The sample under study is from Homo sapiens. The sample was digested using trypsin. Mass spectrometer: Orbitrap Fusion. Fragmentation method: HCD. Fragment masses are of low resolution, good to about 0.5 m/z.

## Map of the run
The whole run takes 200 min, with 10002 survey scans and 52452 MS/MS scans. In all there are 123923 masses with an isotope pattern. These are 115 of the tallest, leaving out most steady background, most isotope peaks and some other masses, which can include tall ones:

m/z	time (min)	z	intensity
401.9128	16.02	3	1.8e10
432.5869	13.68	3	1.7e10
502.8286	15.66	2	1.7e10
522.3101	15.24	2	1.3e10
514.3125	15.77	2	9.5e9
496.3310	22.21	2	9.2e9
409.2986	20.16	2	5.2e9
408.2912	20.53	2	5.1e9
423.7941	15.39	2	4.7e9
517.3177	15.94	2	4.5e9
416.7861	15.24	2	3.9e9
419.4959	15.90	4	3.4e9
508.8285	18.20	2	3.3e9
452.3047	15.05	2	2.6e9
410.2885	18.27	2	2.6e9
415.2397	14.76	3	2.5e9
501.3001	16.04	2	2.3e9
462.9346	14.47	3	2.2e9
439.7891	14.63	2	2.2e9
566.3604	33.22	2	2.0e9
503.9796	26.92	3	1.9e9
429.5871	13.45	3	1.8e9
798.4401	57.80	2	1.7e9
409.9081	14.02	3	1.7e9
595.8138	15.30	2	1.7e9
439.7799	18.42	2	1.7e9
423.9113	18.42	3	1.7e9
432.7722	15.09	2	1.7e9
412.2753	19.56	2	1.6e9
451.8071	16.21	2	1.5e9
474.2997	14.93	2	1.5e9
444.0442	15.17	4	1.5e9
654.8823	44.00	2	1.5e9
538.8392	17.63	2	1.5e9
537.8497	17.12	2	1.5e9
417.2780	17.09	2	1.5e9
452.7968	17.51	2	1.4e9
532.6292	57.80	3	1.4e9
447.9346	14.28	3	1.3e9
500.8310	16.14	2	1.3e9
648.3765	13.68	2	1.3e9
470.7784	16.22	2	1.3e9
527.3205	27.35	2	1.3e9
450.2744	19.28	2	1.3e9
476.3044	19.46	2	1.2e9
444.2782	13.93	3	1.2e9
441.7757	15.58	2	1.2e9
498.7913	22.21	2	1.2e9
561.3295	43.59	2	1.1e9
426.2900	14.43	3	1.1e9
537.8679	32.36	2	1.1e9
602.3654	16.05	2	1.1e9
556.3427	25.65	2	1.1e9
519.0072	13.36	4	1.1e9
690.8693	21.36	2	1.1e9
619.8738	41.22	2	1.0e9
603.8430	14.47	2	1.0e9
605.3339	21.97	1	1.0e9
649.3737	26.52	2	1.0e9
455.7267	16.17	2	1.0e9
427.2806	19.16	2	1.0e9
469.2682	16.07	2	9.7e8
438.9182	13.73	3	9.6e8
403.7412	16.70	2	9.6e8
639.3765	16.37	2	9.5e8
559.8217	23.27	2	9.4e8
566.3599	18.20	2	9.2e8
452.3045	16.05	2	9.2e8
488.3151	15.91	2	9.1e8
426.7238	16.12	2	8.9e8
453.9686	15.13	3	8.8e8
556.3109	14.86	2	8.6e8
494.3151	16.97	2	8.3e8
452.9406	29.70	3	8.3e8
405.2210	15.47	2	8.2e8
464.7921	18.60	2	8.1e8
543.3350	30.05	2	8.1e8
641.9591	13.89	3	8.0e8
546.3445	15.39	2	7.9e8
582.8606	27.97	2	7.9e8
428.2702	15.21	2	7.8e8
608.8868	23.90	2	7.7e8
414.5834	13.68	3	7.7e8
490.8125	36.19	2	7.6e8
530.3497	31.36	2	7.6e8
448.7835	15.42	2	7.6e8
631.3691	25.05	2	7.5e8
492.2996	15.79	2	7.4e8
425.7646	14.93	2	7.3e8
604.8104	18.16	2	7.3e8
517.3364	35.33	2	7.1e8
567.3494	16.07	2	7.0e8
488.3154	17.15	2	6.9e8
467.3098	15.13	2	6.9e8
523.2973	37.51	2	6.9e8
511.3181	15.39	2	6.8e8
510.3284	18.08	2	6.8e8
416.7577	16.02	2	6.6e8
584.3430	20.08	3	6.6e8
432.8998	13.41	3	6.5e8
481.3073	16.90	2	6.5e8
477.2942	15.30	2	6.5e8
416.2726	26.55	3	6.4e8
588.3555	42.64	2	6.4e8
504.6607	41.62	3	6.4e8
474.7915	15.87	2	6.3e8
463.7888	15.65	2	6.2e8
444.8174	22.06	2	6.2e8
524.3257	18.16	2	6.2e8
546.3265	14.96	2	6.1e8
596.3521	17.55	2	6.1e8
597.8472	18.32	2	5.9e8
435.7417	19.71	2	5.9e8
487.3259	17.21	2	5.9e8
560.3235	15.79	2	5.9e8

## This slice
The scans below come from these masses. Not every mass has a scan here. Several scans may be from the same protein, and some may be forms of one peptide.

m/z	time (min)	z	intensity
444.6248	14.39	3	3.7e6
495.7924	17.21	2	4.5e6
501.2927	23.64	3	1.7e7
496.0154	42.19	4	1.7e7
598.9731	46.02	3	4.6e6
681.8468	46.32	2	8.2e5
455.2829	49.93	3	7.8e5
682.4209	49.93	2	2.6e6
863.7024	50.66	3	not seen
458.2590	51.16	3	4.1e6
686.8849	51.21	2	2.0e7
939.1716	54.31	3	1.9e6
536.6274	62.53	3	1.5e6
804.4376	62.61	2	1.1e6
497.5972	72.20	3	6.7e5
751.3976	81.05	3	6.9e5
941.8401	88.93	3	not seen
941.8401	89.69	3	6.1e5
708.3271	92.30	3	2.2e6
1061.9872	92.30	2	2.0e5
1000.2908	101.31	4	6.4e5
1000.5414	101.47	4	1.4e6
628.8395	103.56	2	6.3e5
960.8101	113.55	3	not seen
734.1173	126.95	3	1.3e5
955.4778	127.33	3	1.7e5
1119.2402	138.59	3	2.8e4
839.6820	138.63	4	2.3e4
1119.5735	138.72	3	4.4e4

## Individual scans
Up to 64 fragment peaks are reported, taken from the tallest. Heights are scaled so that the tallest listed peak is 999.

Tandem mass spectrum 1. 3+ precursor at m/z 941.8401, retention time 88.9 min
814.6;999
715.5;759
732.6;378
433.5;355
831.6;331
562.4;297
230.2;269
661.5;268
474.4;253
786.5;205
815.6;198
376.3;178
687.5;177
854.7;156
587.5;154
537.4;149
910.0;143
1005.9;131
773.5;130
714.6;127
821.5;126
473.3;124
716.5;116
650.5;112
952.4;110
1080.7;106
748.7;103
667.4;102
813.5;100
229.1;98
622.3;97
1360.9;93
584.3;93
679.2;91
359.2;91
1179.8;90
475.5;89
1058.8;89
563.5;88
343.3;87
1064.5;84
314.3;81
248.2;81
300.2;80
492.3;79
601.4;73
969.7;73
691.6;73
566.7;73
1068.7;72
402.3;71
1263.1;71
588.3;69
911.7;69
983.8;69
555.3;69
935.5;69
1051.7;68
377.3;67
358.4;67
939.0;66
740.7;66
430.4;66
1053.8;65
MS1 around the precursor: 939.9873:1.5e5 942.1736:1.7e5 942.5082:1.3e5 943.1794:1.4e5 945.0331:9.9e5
ID: [TMT6plex]-EDIQVPPGNGNIGNMQVVAVEGK[TMT6plex] [99%]
Source protein: Isoform 2 of Acyl-CoA-binding domain-containing protein 5 (ACBD5, Q5T8D3-2) (or a close relative)
Assignments: 359.2 -> b1 | 376.3 -> y1 | 433.5 -> y2 | 474.4 -> b2 | 475.5 -> b2 13C | 562.4 -> y3 | 563.5 -> y3 13C | 587.5 -> b3 | 661.5 -> y4 | 687.5 -> a4 | 714.6 -> y5-H2O | 715.5 -> b4 | 716.5 -> b4 13C | 732.6 -> y5 or b12++ | 813.5 -> y6-H2O | 814.6 -> b5 | 815.6 -> b5 13C | 831.6 -> y6 | 911.7 -> b6 | 1005.9 -> y18++ | 1058.8 -> y8 | 1179.8 -> b9 | 1360.9 -> y11

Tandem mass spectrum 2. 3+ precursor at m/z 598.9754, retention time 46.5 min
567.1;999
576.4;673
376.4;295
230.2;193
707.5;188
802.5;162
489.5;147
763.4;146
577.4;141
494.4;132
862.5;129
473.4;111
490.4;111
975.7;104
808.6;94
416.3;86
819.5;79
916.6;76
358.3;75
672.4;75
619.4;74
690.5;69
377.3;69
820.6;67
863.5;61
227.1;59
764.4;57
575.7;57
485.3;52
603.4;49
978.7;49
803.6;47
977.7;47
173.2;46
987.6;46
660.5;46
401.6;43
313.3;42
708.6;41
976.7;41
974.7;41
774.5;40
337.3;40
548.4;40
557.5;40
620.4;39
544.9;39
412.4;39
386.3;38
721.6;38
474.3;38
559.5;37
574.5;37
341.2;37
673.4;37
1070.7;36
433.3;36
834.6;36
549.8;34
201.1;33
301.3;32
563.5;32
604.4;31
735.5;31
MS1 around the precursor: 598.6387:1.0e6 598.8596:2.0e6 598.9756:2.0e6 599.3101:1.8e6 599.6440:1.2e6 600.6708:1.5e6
ID: [TMT6plex]-ADC[Carbamidomethyl]PENATMSLK[TMT6plex] [99%]
Source protein: Interferon-stimulated 20 kDa exonuclease-like 2 (ISG20L2, Q9H9L3)
Assignments: 301.3 -> b1 | 358.3 -> y1-H2O | 376.4 -> y1 | 377.3 -> y1 13C | 416.3 -> b2 | 489.5 -> y2 | 494.4 -> b7++ | 544.9 -> b8++ | 548.4 -> a3 | 559.5 -> y3-NH3 | 576.4 -> y3 or b3 | 707.5 -> y4 | 708.6 -> y4 13C | 774.5 -> a5 | 802.5 -> b5 | 803.6 -> b5 13C | 808.6 -> y5 | 916.6 -> b6 | 975.7 -> y7-H2O | 976.7 -> y7-H2O 13C | 987.6 -> b7

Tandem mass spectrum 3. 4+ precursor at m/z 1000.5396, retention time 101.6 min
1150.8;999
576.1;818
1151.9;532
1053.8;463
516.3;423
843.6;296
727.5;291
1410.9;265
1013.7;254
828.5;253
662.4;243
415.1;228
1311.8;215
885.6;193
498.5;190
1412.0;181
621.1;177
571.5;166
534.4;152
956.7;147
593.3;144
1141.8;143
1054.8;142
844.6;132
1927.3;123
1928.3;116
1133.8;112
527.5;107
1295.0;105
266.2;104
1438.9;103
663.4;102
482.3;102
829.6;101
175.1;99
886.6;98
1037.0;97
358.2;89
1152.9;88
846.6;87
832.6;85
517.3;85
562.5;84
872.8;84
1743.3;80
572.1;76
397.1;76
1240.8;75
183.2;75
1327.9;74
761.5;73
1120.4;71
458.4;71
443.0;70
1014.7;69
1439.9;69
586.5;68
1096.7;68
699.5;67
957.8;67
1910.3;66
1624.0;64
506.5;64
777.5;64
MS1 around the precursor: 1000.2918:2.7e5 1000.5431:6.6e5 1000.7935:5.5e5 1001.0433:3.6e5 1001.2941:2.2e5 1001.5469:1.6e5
ID: [TMT6plex]-QGTPNTGQQVAVPDLAHQPSPPVNGQPPLGSLQALVR with an M+1 precursor [45%] or [TMT6plex]-QGTPNTGQQVAVPDLAHQPSPPVN[Deamidated]GQPPLGSLQALVR [15%] or [TMT6plex]-QGTPNTGQQVAVPDLAHQ[Deamidated]PSPPVNGQPPLGSLQALVR [10%]
Source protein: Isoform 2 of Elongation factor 1-delta (EEF1D, P29692-2), if the peptide is right
Assignments, taking the likeliest candidate: 175.1 -> y1 | 358.2 -> b1 | 415.1 -> b6++ | 458.4 -> y4 | 516.3 -> b3 | 517.3 -> b3 13C | 527.5 -> y10++ | 571.5 -> b9++ | 576.1 -> y11++ | 586.5 -> y5 | 621.1 -> b10++ | 699.5 -> y6 | 727.5 -> b5 | 828.5 -> b6 | 829.6 -> b6 13C | 843.6 -> y8 | 844.6 -> y8 13C | 885.6 -> b7 | 886.6 -> b7 13C | 956.7 -> y9 | 957.8 -> y9 13C | 1013.7 -> b8 | 1014.7 -> b8 13C | 1037.0 -> b18++ | 1053.8 -> y10 | 1054.8 -> y10 13C | 1096.7 -> y21++ | 1133.8 -> y11-NH3 | 1141.8 -> b9 | 1150.8 -> y11 | 1151.9 -> y11 13C | 1240.8 -> b10 | 1295.0 -> y25++ | 1311.8 -> b11 | 1410.9 -> b12 | 1412.0 -> b12 13C | 1743.3 -> y17 | 1910.3 -> y19-NH3 | 1927.3 -> y19 | 1928.3 -> y19 13C

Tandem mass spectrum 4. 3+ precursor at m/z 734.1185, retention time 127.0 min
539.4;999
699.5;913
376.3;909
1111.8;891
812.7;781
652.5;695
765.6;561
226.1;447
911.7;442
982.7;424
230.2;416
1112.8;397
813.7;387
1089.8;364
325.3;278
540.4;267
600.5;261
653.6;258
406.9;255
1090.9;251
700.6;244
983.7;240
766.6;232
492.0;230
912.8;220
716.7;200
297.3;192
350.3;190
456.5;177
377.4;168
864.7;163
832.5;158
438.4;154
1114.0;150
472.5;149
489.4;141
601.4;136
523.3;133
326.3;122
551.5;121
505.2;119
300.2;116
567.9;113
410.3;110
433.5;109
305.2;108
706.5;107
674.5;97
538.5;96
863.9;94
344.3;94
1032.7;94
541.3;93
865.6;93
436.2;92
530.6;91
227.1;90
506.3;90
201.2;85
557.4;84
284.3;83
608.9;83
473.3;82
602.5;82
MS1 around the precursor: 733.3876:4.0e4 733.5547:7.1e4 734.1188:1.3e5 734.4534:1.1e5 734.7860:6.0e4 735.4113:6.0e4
ID: [TMT6plex]-IEQVIVAEPGAVLLYK[TMT6plex] [99%]
Source protein: Conserved oligomeric Golgi complex subunit 6 (COG6, Q9Y2V7)
Assignments: 376.3 -> y1 | 377.4 -> y1 13C | 472.5 -> b2 | 539.4 -> y2 | 540.4 -> y2 13C | 600.5 -> b3 | 601.4 -> b3 13C | 652.5 -> y3 | 653.6 -> y3 13C | 699.5 -> b4 | 700.6 -> b4 13C | 765.6 -> y4 | 766.6 -> y4 13C | 812.7 -> b5 | 813.7 -> b5 13C | 864.7 -> y5 | 865.6 -> y5 13C | 911.7 -> b6 | 912.8 -> b6 13C | 982.7 -> b7 | 983.7 -> b7 13C | 1089.8 -> y8 | 1090.9 -> y8 13C | 1111.8 -> b8 | 1112.8 -> b8 13C

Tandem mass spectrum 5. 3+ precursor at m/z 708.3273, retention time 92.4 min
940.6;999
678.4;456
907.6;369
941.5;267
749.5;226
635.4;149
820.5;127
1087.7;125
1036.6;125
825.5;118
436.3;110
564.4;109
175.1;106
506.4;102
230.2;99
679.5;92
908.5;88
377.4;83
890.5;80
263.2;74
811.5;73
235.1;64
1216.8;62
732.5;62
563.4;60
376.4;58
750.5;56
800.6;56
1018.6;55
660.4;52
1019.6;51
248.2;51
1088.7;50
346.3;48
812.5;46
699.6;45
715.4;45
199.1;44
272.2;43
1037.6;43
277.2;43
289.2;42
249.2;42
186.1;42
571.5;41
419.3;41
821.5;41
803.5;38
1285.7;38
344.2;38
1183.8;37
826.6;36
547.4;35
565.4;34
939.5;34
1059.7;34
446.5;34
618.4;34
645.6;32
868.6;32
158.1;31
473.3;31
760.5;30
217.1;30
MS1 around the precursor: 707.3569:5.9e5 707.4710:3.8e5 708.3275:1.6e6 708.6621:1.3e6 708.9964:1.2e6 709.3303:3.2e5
ID: [TMT6plex]-FEGDFDFESANAQFNR [99%]
Source protein: Protein LSM14 homolog B (LSM14B, Q9BX40)
Assignments: 175.1 -> y1 | 289.2 -> y2 | 377.4 -> b1 | 419.3 -> y3-NH3 | 436.3 -> y3 | 506.4 -> b2 | 547.4 -> y4-NH3 | 563.4 -> b3 | 564.4 -> y4 | 565.4 -> y4 13C | 618.4 -> y5-NH3 | 635.4 -> y5 | 660.4 -> b4-H2O | 678.4 -> b4 | 679.5 -> b4 13C | 732.5 -> y6-NH3 | 749.5 -> y6 | 750.5 -> y6 13C | 803.5 -> y7-NH3 | 820.5 -> y7 | 821.5 -> y7 13C | 825.5 -> b5 | 826.6 -> b5 13C | 890.5 -> y8-NH3 | 907.6 -> y8 | 908.5 -> y8 13C | 940.6 -> b6 | 941.5 -> b6 13C | 1018.6 -> y9-H2O | 1036.6 -> y9 | 1037.6 -> y9 13C | 1059.7 -> a7 | 1087.7 -> b7 | 1088.7 -> b7 13C | 1183.8 -> y10 | 1216.8 -> b8 | 1285.7 -> b9-H2O

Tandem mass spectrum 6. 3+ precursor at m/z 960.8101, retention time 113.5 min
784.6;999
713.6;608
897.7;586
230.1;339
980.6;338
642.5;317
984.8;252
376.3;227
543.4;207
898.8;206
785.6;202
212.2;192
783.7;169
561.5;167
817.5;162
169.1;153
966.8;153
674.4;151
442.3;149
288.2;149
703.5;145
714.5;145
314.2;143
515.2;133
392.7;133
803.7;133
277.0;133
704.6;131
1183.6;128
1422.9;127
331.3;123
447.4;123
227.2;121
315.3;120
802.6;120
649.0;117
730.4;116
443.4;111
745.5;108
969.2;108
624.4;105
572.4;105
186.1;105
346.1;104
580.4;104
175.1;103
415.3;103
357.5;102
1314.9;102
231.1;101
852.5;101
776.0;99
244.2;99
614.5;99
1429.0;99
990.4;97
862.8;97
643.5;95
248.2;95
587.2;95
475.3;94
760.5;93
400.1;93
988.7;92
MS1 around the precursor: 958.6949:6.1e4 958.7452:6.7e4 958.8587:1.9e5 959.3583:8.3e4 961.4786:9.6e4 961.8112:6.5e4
ID: [TMT6plex]-IVTVAAISQDSNPATPNVSTNM[Oxidation]EEF [90%]
Source protein: Transcription factor Sp4 (SP4, Q02446)
Assignments: 442.3 -> b2 | 543.4 -> b3 | 614.5 -> a4 or b10++ | 642.5 -> b4 | 643.5 -> b4 13C | 713.6 -> b5 | 714.5 -> b5 13C | 784.6 -> b6 | 785.6 -> b6 13C | 897.7 -> b7 | 898.8 -> b7 13C | 966.8 -> b8-H2O | 984.8 -> b8 | 1183.6 -> y10 | 1314.9 -> b11 | 1429.0 -> b12

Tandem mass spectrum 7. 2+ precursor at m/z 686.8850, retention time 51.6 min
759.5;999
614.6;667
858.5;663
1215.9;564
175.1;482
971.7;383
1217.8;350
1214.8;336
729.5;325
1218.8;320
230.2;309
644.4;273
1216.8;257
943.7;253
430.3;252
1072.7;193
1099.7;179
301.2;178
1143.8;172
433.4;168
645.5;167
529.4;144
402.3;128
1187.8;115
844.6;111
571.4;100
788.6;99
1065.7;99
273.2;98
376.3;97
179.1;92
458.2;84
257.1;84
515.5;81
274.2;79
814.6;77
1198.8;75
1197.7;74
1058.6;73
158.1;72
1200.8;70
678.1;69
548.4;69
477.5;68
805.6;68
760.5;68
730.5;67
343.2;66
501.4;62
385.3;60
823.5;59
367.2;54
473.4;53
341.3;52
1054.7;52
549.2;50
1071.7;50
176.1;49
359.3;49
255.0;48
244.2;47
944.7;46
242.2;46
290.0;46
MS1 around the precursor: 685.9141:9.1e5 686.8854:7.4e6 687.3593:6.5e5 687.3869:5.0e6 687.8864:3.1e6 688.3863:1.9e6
ID: [TMT6plex]-AEVDDVIQVR [99%]
Source protein: Coagulation factor V (F5, P12259)
Assignments: 175.1 -> y1 | 273.2 -> a1 | 301.2 -> b1 | 385.3 -> y3-NH3 | 402.3 -> y3 or a2 | 430.3 -> b2 | 501.4 -> a3 | 515.5 -> y4 | 529.4 -> b3 | 614.6 -> y5 | 644.4 -> b4 | 678.1 -> precursor-H2O++ | 729.5 -> y6 | 730.5 -> y6 13C | 759.5 -> b5 | 760.5 -> b5 13C | 844.6 -> y7 | 858.5 -> b6 | 943.7 -> y8 | 944.7 -> y8 13C | 971.7 -> b7 | 1054.7 -> y9-H2O | 1071.7 -> a8 | 1072.7 -> y9 | 1099.7 -> b8 | 1198.8 -> b9

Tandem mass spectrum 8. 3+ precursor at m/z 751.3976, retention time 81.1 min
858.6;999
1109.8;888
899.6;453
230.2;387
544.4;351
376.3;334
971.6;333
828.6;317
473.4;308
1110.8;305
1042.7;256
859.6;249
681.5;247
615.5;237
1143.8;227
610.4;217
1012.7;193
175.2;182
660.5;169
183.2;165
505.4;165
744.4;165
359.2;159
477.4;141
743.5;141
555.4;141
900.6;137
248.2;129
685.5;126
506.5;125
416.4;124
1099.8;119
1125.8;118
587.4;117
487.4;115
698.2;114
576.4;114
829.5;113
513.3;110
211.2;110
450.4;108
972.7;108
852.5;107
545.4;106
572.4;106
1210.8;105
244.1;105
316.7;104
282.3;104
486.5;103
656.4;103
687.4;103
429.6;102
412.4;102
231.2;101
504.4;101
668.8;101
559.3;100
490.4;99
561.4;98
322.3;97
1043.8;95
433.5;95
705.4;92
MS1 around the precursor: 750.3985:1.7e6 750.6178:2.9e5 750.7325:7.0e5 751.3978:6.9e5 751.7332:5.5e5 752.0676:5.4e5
ID: [TMT6plex]-WQAQDLATPLAFAHNPSR [99%]
Source protein: NAD-dependent protein deacylase sirtuin-5, mitochondrial (SIRT5, Q9NXA8)
Assignments: 175.2 -> y1 | 359.2 -> y3 | 416.4 -> b1 | 450.4 -> y8++ | 473.4 -> y4 | 504.4 -> y14+++ | 544.4 -> b2 | 545.4 -> b2 13C | 555.4 -> y10++ | 587.4 -> a3 | 610.4 -> y5 | 615.5 -> b3 | 681.5 -> y6 | 698.2 -> y13++ | 743.5 -> b4 | 828.6 -> y7 | 829.5 -> y7 13C | 858.6 -> b5 | 859.6 -> b5 13C | 899.6 -> y8 | 900.6 -> y8 13C | 971.6 -> b6 | 972.7 -> b6 13C | 1012.7 -> y9 | 1042.7 -> b7 | 1043.8 -> b7 13C | 1109.8 -> y10 | 1110.8 -> y10 13C | 1125.8 -> b8-H2O | 1143.8 -> b8 | 1210.8 -> y11

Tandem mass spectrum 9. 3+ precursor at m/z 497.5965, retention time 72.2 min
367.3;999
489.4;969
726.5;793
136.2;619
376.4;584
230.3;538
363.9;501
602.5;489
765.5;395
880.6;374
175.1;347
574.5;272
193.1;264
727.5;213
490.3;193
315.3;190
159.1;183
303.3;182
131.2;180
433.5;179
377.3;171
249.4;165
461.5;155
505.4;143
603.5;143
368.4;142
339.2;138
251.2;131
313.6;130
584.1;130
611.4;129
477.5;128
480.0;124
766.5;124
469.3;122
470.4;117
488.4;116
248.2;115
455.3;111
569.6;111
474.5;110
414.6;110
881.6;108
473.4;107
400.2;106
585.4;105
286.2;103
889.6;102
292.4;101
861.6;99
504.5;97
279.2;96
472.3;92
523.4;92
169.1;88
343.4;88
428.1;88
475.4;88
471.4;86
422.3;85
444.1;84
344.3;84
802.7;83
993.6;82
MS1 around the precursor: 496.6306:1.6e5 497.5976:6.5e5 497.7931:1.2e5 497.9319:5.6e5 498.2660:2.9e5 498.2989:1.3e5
ID: [TMT6plex]-HMLDYLWQR [99%]
Source protein: Engulfment and cell motility protein 3 (ELMO3, Q96BJ8)
Assignments: 136.2 -> Imm-Y | 159.1 -> Imm-W | 175.1 -> y1 | 303.3 -> y2 | 363.9 -> b4++ | 367.3 -> b1 | 368.4 -> b1 13C | 472.3 -> y3-NH3 | 489.4 -> y3 | 490.3 -> y3 13C | 602.5 -> y4 | 603.5 -> y4 13C | 611.4 -> b3 | 726.5 -> b4 | 727.5 -> b4 13C | 765.5 -> y5 | 766.5 -> y5 13C | 880.6 -> y6 | 881.6 -> y6 13C | 889.6 -> b5 | 993.6 -> y7

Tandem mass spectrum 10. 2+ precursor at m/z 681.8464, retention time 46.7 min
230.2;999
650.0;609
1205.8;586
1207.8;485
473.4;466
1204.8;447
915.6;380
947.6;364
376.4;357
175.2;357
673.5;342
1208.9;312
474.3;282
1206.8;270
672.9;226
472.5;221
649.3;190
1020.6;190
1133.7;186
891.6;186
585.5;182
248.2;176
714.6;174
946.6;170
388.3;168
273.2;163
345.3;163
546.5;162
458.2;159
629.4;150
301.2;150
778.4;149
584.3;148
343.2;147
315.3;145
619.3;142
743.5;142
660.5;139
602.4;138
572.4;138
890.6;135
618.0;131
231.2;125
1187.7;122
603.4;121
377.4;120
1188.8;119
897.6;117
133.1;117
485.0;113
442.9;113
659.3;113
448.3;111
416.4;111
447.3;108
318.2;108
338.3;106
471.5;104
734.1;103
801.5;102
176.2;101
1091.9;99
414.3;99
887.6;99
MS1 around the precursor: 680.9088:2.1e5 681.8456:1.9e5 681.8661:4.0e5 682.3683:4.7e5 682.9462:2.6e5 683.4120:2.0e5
ID: unidentified

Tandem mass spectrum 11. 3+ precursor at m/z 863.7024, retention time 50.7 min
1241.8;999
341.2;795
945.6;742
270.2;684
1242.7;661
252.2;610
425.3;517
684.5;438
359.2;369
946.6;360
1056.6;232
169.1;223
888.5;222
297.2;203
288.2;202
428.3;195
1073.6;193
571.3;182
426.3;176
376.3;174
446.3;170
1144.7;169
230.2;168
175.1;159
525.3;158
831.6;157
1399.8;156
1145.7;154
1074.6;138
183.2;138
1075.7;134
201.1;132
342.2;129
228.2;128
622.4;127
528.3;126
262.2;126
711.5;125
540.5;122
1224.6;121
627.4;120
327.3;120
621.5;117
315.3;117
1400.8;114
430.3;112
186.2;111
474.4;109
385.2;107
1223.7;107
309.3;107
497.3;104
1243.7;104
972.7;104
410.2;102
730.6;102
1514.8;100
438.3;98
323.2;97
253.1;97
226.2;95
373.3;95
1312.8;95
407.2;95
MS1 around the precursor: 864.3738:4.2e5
ID: [Acetyl]-ASSASSSPAGTEDSAPAQGGFGSDYSR [99%]
Source protein: Isoform 3 of Ankyrin-3 (ANK3, Q12955-5)
Assignments: 175.1 -> y1 | 183.2 -> b2-H2O | 201.1 -> b2 | 262.2 -> y2 | 270.2 -> b3-H2O | 288.2 -> b3 | 359.2 -> b4 | 425.3 -> y3 | 426.3 -> y3 13C | 428.3 -> b5-H2O | 446.3 -> b5 | 621.5 -> y12++ | 627.4 -> y5 | 684.5 -> y6 | 831.6 -> y7 | 888.5 -> y8 | 945.6 -> y9 | 1056.6 -> y10-NH3 | 1073.6 -> y10 | 1074.6 -> y10 13C | 1144.7 -> y11 | 1145.7 -> y11 13C | 1223.7 -> y12-H2O | 1224.6 -> y12-NH3 | 1241.8 -> y12 | 1242.7 -> y12 13C | 1312.8 -> y13 | 1399.8 -> y14 | 1400.8 -> y14 13C | 1514.8 -> y15

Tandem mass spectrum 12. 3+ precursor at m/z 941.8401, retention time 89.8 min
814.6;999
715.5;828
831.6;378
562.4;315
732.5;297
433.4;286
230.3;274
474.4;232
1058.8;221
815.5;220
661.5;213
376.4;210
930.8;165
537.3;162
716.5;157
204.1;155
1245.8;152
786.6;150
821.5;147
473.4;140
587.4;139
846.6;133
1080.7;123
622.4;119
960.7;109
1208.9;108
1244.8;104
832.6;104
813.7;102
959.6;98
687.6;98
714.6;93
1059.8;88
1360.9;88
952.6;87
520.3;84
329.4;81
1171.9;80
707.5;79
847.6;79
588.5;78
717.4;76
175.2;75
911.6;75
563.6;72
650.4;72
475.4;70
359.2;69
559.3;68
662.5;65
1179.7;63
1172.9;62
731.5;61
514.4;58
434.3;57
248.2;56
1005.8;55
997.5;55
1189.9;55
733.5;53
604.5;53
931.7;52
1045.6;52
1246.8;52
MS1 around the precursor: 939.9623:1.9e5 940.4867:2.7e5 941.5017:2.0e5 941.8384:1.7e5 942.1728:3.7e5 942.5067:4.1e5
The same precursor as scan 1. The peaks in common include scan 1's y1, y2, y3, y4, y6, y8, y11 and y18++.
ID: [TMT6plex]-EDIQVPPGNGNIGNMQVVAVEGK[TMT6plex] [99%]
Source protein: Isoform 2 of Acyl-CoA-binding domain-containing protein 5 (ACBD5, Q5T8D3-2) (or a close relative)
Assignments: 376.4 -> y1 | 433.4 -> y2 | 434.3 -> y2 13C | 474.4 -> b2 | 475.4 -> b2 13C | 562.4 -> y3 | 563.6 -> y3 13C | 587.4 -> b3 | 661.5 -> y4 | 662.5 -> y4 13C | 714.6 -> y5-H2O | 715.5 -> b4 | 716.5 -> b4 13C | 732.5 -> y5 | 733.5 -> y5 13C | 786.6 -> a5 | 813.7 -> y6-H2O | 814.6 -> b5 | 815.5 -> b5 13C | 831.6 -> y6 | 832.6 -> y6 13C | 911.6 -> b6 | 930.8 -> y7 | 931.7 -> y7 13C | 1005.8 -> y18++ | 1058.8 -> y8 | 1059.8 -> y8 13C | 1171.9 -> y9-H2O | 1179.7 -> b9 | 1189.9 -> y9 | 1360.9 -> y11

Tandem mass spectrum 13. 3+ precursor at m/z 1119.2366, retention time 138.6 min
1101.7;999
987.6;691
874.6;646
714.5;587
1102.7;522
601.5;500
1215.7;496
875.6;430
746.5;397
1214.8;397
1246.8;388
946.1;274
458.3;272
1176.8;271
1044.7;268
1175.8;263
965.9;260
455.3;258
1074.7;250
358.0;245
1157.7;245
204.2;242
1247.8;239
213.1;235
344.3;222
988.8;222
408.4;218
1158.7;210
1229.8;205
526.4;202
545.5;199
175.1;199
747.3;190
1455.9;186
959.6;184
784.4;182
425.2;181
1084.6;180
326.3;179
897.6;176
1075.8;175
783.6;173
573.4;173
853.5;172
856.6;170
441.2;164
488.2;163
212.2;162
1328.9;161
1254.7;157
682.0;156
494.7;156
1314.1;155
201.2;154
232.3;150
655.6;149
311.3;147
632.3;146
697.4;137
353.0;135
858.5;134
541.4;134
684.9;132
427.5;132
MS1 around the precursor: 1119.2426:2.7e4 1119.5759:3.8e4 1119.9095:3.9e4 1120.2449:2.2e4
ID: [TMT6plex]-NGSILC[Carbamidomethyl]LSTAPDLEAEQLLGGLQSNSPEGR [99%]
Source protein: Engulfment and cell motility protein 3 (ELMO3, Q96BJ8)
Assignments: 175.1 -> y1 | 232.3 -> y2 | 344.3 -> b1 | 358.0 -> b5++ | 458.3 -> y4 | 545.5 -> y5 | 601.5 -> b4 | 714.5 -> b5 | 746.5 -> y7 | 747.3 -> y7 13C | 856.6 -> b6-H2O or y8-H2O | 874.6 -> y8 or b6 | 987.6 -> y9 | 988.8 -> y9 13C | 1044.7 -> y10 | 1074.7 -> b8 | 1075.8 -> b8 13C | 1084.6 -> y11-NH3 | 1101.7 -> y11 | 1102.7 -> y11 13C | 1157.7 -> b9-H2O | 1158.7 -> b9-H2O 13C | 1175.8 -> b9 | 1214.8 -> y12 | 1229.8 -> b10-NH3 | 1246.8 -> b10 | 1247.8 -> b10 13C | 1455.9 -> y14

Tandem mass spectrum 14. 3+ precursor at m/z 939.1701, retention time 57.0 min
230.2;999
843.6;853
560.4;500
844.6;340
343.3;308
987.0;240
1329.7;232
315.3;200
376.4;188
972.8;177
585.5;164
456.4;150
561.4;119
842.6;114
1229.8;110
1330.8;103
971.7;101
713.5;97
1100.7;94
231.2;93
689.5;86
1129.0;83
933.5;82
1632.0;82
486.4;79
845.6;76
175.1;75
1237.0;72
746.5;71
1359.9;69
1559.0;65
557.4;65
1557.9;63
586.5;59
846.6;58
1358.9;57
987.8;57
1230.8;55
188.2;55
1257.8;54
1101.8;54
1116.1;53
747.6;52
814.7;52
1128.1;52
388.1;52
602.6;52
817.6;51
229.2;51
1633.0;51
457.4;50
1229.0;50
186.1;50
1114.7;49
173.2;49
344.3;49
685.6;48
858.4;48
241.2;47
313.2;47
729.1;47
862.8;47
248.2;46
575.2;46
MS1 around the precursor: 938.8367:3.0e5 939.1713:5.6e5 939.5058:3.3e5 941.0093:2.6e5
ID: [TMT6plex]-ILEQEEEEEQAGK[TMT6plex]PGEPSK[TMT6plex] with an M+1 precursor [85%]
Source protein: Serrate RNA effector molecule homolog (SRRT, Q9BXP5)
Assignments: 315.3 -> a1 | 343.3 -> b1 | 376.4 -> y1 | 456.4 -> b2 | 457.4 -> b2 13C | 557.4 -> a3 | 560.4 -> y3 | 561.4 -> y3 13C | 585.5 -> b3 | 586.5 -> b3 13C | 685.6 -> a4 | 689.5 -> y4 | 713.5 -> b4 | 729.1 -> y10++ | 746.5 -> y5 | 814.7 -> a5 | 842.6 -> b5 | 843.6 -> y6 | 844.6 -> y6 13C | 858.4 -> y12++ | 971.7 -> b6 | 987.0 -> b13++ or y14++ | 1100.7 -> b7 | 1101.8 -> b7 13C | 1128.1 -> b16++ | 1229.8 -> b8 | 1230.8 -> b8 13C | 1237.0 -> y18++ | 1257.8 -> y8 | 1557.9 -> b11 | 1559.0 -> b11 13C

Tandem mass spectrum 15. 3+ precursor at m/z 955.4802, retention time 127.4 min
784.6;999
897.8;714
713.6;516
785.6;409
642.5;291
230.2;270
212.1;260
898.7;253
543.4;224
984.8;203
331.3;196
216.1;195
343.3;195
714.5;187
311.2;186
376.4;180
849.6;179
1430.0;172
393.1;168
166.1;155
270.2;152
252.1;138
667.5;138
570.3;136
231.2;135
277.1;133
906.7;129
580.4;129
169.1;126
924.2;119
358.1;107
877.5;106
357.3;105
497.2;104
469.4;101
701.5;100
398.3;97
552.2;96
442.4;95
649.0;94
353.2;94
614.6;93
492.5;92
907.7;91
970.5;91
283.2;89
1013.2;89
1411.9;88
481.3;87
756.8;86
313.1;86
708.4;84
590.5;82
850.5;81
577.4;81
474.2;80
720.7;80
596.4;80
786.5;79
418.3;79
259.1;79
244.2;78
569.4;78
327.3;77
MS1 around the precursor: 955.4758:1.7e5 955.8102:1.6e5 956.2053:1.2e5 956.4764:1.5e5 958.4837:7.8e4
Compared with scan 6, this peptide measures about 15.99 Da lighter. Shared peaks include that scan's b2, b3, b4, b5, b6, b7 and b8.
ID: [TMT6plex]-IVTVAAISQDSNPATPNVSTNMEEF [90%]
Source protein: Transcription factor Sp4 (SP4, Q02446)
Assignments: 166.1 -> y1 | 343.3 -> b1 | 442.4 -> b2 | 543.4 -> b3 | 642.5 -> b4 | 713.6 -> b5 | 714.5 -> b5 13C | 784.6 -> b6 | 785.6 -> b6 13C | 849.6 -> b15++ | 897.8 -> b7 | 898.7 -> b7 13C | 984.8 -> b8

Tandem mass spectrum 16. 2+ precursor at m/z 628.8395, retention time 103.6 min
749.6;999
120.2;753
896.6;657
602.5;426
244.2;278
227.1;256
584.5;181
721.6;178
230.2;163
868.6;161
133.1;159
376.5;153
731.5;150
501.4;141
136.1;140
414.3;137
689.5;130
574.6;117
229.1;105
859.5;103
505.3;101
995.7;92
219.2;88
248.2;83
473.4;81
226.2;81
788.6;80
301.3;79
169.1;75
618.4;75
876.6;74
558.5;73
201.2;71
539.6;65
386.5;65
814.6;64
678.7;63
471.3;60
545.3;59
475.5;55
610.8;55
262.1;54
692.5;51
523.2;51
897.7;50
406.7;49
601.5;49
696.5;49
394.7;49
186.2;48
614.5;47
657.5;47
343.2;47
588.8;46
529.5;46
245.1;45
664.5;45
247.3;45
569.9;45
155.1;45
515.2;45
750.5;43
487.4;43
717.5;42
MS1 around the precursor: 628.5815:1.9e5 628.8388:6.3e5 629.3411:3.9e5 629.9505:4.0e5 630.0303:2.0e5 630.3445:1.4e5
ID: [TMT6plex]-ALSTFFVEN [99%]
Source protein: Conserved oligomeric Golgi complex subunit 6 (COG6, Q9Y2V7)
Assignments: 120.2 -> Imm-F | 133.1 -> y1 | 244.2 -> y2-H2O | 262.1 -> y2 | 301.3 -> b1 | 343.2 -> y3-H2O | 386.5 -> a2 | 414.3 -> b2 | 473.4 -> a3 | 501.4 -> b3 | 584.5 -> b4-H2O | 602.5 -> b4 | 721.6 -> a5 | 731.5 -> b5-H2O | 749.6 -> b5 | 750.5 -> b5 13C | 868.6 -> a6 | 896.6 -> b6 | 897.7 -> b6 13C | 995.7 -> b7

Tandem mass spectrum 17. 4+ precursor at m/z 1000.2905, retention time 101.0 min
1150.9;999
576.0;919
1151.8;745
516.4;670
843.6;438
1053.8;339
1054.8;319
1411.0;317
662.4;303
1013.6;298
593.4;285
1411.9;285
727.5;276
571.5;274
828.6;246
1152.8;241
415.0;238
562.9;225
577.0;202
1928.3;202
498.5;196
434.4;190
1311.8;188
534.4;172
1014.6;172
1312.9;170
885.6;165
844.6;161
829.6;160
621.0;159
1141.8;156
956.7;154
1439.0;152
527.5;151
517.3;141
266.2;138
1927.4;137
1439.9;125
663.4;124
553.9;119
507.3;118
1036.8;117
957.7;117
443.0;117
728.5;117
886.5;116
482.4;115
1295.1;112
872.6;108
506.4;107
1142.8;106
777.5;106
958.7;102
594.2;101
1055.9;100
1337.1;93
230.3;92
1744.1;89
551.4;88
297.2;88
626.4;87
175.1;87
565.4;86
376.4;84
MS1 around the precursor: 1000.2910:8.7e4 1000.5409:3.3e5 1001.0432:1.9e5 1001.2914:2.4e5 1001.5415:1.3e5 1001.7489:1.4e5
ID: [TMT6plex]-QGTPNTGQQVAVPDLAHQPSPPVNGQPPLGSLQALVR [90%]
Source protein: Isoform 2 of Elongation factor 1-delta (EEF1D, P29692-2)
Assignments: 175.1 -> y1 | 415.0 -> b6++ | 516.4 -> b3 | 517.3 -> b3 13C | 527.5 -> y10++ | 571.5 -> b9++ | 576.0 -> y11++ | 621.0 -> b10++ | 727.5 -> b5 | 728.5 -> b5 13C | 828.6 -> b6 | 829.6 -> b6 13C | 843.6 -> y8 | 844.6 -> y8 13C | 885.6 -> b7 | 886.5 -> b7 13C | 956.7 -> y9 | 957.7 -> y9 13C | 1013.6 -> b8 | 1014.6 -> b8 13C | 1036.8 -> b18++ | 1053.8 -> y10 | 1141.8 -> b9 | 1142.8 -> b9 13C | 1150.9 -> y11 | 1151.8 -> y11 13C | 1295.1 -> y25++ | 1311.8 -> b11 | 1312.9 -> b11 13C | 1411.0 -> b12 | 1411.9 -> b12 13C

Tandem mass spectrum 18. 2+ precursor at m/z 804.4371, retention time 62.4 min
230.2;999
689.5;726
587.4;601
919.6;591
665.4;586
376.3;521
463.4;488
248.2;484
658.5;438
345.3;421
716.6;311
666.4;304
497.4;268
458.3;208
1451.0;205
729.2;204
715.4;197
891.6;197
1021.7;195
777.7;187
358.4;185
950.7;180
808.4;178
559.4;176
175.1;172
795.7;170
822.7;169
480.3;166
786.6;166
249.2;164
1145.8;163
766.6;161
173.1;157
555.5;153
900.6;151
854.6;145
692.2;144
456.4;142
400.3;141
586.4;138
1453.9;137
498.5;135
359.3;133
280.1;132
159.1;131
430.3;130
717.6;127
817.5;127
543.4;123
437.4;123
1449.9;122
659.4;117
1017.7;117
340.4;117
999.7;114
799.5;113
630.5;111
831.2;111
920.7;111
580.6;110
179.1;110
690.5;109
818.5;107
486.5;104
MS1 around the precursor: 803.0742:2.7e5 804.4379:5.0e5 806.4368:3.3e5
ID: [TMT6plex]-DLEAFNPESK[TMT6plex] [99%]
Source protein: BCL-6 corepressor (BCOR, Q6W2J9)
Assignments: 345.3 -> b1 | 358.4 -> y1-H2O | 376.3 -> y1 | 430.3 -> a2 | 458.3 -> b2 | 463.4 -> y2 | 559.4 -> a3 | 587.4 -> b3 | 630.5 -> a4 | 658.5 -> b4 | 659.4 -> b4 13C | 689.5 -> y4 | 690.5 -> y4 13C | 795.7 -> precursor-H2O++ | 919.6 -> b6 | 920.7 -> b6 13C | 950.7 -> y6 | 999.7 -> b7-NH3 | 1021.7 -> y7

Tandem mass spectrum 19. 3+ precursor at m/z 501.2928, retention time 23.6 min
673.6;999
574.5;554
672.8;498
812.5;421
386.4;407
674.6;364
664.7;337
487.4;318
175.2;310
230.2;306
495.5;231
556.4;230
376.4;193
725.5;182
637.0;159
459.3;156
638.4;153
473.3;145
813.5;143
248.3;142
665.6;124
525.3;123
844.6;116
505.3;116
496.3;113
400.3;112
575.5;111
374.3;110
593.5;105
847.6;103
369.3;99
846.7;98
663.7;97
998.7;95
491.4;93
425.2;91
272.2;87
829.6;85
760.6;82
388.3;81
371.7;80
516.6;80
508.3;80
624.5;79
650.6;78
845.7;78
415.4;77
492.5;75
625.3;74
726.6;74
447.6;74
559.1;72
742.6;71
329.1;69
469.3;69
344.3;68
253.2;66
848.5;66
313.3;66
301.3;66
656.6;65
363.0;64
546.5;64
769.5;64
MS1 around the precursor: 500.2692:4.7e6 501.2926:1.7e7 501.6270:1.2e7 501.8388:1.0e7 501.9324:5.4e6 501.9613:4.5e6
ID: [TMT6plex]-SGLSVSSLRPNR [99%]
Source protein: Isoform 2 of Elongation factor 1-delta (EEF1D, P29692-2)
Assignments: 175.2 -> y1 | 248.3 -> y6+++ | 369.3 -> y3-NH3 | 374.3 -> b2 | 386.4 -> y3 | 459.3 -> a3 | 469.3 -> b3-H2O | 487.4 -> b3 | 495.5 -> precursor-H2O+++ | 508.3 -> y9++ | 546.5 -> a4 | 559.1 -> b9++ | 574.5 -> b4 | 575.5 -> b4 13C | 593.5 -> y11++ | 664.7 -> b11++ | 673.6 -> b5 | 674.6 -> b5 13C | 725.5 -> y6-NH3 | 726.6 -> y6-NH3 13C | 760.6 -> b6 | 812.5 -> y7-NH3 | 813.5 -> y7-NH3 13C | 829.6 -> y7 | 847.6 -> b7 | 848.5 -> b7 13C | 998.7 -> y9-NH3

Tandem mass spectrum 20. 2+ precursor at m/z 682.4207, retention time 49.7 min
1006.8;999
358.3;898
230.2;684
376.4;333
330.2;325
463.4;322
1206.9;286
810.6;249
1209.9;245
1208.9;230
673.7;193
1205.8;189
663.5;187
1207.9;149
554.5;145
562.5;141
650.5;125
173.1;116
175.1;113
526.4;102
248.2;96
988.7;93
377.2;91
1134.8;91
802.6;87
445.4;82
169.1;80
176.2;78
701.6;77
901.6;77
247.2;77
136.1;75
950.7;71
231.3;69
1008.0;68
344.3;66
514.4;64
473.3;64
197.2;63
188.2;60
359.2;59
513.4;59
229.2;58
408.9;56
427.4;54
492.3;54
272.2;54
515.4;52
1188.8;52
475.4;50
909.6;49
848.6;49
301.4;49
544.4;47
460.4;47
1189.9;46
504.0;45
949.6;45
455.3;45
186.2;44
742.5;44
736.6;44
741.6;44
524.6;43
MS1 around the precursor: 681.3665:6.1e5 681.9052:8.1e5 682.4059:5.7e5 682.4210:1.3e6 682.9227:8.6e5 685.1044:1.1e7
ID: [TMT6plex]-QPVFTVSK[TMT6plex] [99%]
Source protein: BCL-6 corepressor (BCOR, Q6W2J9)
Assignments: 330.2 -> a1 | 358.3 -> b1 | 359.2 -> b1 13C | 376.4 -> y1 | 377.2 -> y1 13C | 427.4 -> a2 | 445.4 -> y2-H2O | 463.4 -> y2 | 504.0 -> y7++ | 526.4 -> a3 | 544.4 -> y3-H2O | 554.5 -> b3 | 562.5 -> y3 | 663.5 -> y4 | 673.7 -> precursor-H2O++ | 701.6 -> b4 | 802.6 -> b5 | 810.6 -> y5 | 901.6 -> b6 | 909.6 -> y6 | 988.7 -> b7 | 1006.8 -> y7 | 1008.0 -> y7 13C

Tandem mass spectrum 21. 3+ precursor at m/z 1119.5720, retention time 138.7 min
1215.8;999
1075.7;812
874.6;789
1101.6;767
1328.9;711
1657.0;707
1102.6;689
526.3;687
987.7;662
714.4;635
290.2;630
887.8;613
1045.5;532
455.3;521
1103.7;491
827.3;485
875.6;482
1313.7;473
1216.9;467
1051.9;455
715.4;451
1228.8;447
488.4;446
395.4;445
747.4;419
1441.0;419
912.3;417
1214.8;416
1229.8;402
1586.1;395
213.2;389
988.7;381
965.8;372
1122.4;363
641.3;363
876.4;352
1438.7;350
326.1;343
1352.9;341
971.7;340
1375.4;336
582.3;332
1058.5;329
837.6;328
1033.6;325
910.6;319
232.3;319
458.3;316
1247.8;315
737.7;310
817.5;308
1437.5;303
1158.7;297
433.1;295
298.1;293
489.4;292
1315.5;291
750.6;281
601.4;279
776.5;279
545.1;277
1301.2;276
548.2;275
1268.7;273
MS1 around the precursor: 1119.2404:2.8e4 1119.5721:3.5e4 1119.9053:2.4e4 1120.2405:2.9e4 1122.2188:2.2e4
Compared with scan 13, the neutral mass is about 1.01 Da heavier. Shared peaks include that scan's b4, b5, y2 and y4.
ID: [TMT6plex]-NGSILC[Carbamidomethyl]LSTAPDLEAEQLLGGLQSN[Deamidated]SPEGR [80%]
Source protein: Engulfment and cell motility protein 3 (ELMO3, Q96BJ8), if the peptide is right
Assignments: 232.3 -> y2 | 458.3 -> y4 | 488.4 -> b3 | 601.4 -> b4 | 714.4 -> b5 | 747.4 -> y7 | 874.6 -> b6 | 987.7 -> b7 | 1045.5 -> y10 | 1102.6 -> y11 | 1103.7 -> y11 13C | 1158.7 -> b9-NH3 | 1215.8 -> y12 | 1216.9 -> y12 13C | 1228.8 -> b10-H2O | 1229.8 -> b10-H2O 13C | 1328.9 -> y13 | 1657.0 -> y16

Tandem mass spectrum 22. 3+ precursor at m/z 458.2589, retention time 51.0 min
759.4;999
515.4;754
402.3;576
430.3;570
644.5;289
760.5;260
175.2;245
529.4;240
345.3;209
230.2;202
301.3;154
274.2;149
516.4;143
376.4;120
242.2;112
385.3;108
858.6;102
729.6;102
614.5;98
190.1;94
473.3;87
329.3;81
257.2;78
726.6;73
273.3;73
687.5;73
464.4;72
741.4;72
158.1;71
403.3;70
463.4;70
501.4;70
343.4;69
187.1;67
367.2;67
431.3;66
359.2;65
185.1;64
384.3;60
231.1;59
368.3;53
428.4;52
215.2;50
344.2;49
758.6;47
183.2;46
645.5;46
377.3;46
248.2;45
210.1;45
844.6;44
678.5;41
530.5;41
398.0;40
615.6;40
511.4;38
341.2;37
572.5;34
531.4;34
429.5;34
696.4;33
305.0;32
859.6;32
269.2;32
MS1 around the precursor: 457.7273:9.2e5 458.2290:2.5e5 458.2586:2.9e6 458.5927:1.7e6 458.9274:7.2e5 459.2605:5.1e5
Same neutral mass as scan 7, in a different charge state. The peaks in common include that scan's b4, b5, b6, y1, y4, y5, y6 and y7.
ID: [TMT6plex]-AEVDDVIQVR [99%]
Source protein: Coagulation factor V (F5, P12259)
Assignments: 175.2 -> y1 | 273.3 -> a1 | 274.2 -> y2 | 301.3 -> b1 | 385.3 -> y3-NH3 | 402.3 -> y3 | 403.3 -> y3 13C | 430.3 -> b2 | 431.3 -> b2 13C | 511.4 -> b3-H2O | 515.4 -> y4 | 516.4 -> y4 13C | 529.4 -> b3 | 530.5 -> b3 13C | 614.5 -> y5 | 615.6 -> y5 13C | 644.5 -> b4 | 645.5 -> b4 13C | 729.6 -> y6 | 741.4 -> b5-H2O | 759.4 -> b5 | 760.5 -> b5 13C | 844.6 -> y7 | 858.6 -> b6 | 859.6 -> b6 13C

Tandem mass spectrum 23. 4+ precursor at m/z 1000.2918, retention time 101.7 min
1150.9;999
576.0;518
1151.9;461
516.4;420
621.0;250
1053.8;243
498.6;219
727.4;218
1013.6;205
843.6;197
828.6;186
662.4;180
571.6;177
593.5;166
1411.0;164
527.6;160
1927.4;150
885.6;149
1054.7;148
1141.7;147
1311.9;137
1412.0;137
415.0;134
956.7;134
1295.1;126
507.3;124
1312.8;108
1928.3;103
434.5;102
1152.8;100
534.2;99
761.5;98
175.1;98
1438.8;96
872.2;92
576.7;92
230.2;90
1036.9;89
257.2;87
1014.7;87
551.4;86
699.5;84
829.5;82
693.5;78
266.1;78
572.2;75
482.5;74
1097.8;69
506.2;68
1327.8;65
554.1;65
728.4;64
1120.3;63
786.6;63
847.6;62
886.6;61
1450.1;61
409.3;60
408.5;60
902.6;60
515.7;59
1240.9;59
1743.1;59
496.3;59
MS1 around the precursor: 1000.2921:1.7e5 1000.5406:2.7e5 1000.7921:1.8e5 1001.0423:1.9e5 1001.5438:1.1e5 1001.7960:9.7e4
Same precursor as scan 17. Shared peaks include scan 17's y1, y8, y9, y10, y10++, y11, y11++ and y25++.
ID: [TMT6plex]-QGTPNTGQQVAVPDLAHQPSPPVNGQPPLGSLQALVR [98%]
Source protein: Isoform 2 of Elongation factor 1-delta (EEF1D, P29692-2)
Assignments: 175.1 -> y1 | 415.0 -> b6++ | 516.4 -> b3 | 527.6 -> y10++ | 571.6 -> b9++ | 576.0 -> y11++ | 621.0 -> b10++ | 699.5 -> y6 or a5 | 727.4 -> b5 | 728.4 -> b5 13C | 786.6 -> y7 | 828.6 -> b6 | 829.5 -> b6 13C | 843.6 -> y8 | 872.2 -> y17++ | 885.6 -> b7 | 886.6 -> b7 13C | 956.7 -> y9 | 1013.6 -> b8 | 1014.7 -> b8 13C | 1036.9 -> b18++ | 1053.8 -> y10 | 1054.7 -> y10 13C | 1141.7 -> b9 | 1150.9 -> y11 | 1151.9 -> y11 13C | 1240.9 -> b10 | 1295.1 -> y25++ | 1311.9 -> b11 | 1312.8 -> b11 13C | 1450.1 -> y14 | 1743.1 -> y17

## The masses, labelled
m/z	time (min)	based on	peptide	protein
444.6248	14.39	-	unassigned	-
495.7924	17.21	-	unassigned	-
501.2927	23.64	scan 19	[TMT6plex]-SGLSVSSLRPNR	EEF1D
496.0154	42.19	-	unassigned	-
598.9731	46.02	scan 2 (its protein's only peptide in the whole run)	[TMT6plex]-ADC[Carbamidomethyl]PENATMSLK[TMT6plex]	ISG20L2 (rests on one peptide)
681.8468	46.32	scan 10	unassigned	-
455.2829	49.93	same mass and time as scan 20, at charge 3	[TMT6plex]-QPVFTVSK[TMT6plex]	BCOR
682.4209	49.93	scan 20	[TMT6plex]-QPVFTVSK[TMT6plex]	BCOR
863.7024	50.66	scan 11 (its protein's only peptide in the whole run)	[Acetyl]-ASSASSSPAGTEDSAPAQGGFGSDYSR	ANK3 (rests on one peptide)
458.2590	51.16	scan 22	[TMT6plex]-AEVDDVIQVR	F5
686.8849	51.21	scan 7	[TMT6plex]-AEVDDVIQVR	F5
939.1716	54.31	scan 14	[TMT6plex]-ILEQEEEEEQAGK[TMT6plex]PGEPSK[TMT6plex] with an M+1 precursor	SRRT
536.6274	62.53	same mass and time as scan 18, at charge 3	[TMT6plex]-DLEAFNPESK[TMT6plex]	BCOR
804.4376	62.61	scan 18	[TMT6plex]-DLEAFNPESK[TMT6plex]	BCOR
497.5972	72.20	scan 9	[TMT6plex]-HMLDYLWQR	ELMO3
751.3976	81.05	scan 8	[TMT6plex]-WQAQDLATPLAFAHNPSR	SIRT5
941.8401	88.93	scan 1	[TMT6plex]-EDIQVPPGNGNIGNMQVVAVEGK[TMT6plex]	ACBD5 (or a close relative)
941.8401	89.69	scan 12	[TMT6plex]-EDIQVPPGNGNIGNMQVVAVEGK[TMT6plex]	ACBD5 (or a close relative)
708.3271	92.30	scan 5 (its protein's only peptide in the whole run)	[TMT6plex]-FEGDFDFESANAQFNR	LSM14B (rests on one peptide)
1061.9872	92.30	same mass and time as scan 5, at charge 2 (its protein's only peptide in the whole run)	[TMT6plex]-FEGDFDFESANAQFNR	LSM14B (rests on one peptide)
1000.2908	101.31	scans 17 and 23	[TMT6plex]-QGTPNTGQQVAVPDLAHQPSPPVNGQPPLGSLQALVR	EEF1D
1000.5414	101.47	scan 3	[TMT6plex]-QGTPNTGQQVAVPDLAHQPSPPVNGQPPLGSLQALVR with an M+1 precursor (only a guess)	EEF1D, if the peptide is right
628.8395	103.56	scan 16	[TMT6plex]-ALSTFFVEN	COG6
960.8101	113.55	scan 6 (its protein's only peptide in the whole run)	[TMT6plex]-IVTVAAISQDSNPATPNVSTNM[Oxidation]EEF	SP4 (rests on one peptide)
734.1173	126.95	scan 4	[TMT6plex]-IEQVIVAEPGAVLLYK[TMT6plex]	COG6
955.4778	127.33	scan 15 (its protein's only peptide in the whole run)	[TMT6plex]-IVTVAAISQDSNPATPNVSTNMEEF	SP4 (rests on one peptide)
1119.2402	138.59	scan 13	[TMT6plex]-NGSILC[Carbamidomethyl]LSTAPDLEAEQLLGGLQSNSPEGR	ELMO3
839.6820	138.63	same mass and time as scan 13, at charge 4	[TMT6plex]-NGSILC[Carbamidomethyl]LSTAPDLEAEQLLGGLQSNSPEGR	ELMO3
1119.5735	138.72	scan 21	[TMT6plex]-NGSILC[Carbamidomethyl]LSTAPDLEAEQLLGGLQSN[Deamidated]SPEGR (uncertain)	ELMO3, if the peptide is right

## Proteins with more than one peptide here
- Scans 4 and 16: 2 peptides of Conserved oligomeric Golgi complex subunit 6 (COG6, Q9Y2V7). These scans cover residues 59-67 and 361-376 of its 657 residues.
- Scans 9 and 13: 2 peptides of Engulfment and cell motility protein 3 (ELMO3, Q96BJ8). These scans cover residues 71-100 and 249-257 of its 720 residues. Scan 21 may belong here too.
- Scans 17, 19 and 23: 2 peptides of Isoform 2 of Elongation factor 1-delta (EEF1D, P29692-2). These scans cover residues 194-230 and 354-365 of its 647 residues. Scan 3 may belong here too.
- Scans 18 and 20: 2 peptides of BCL-6 corepressor (BCOR, Q6W2J9). These scans cover residues 873-880 and 1712-1721 of its 1755 residues.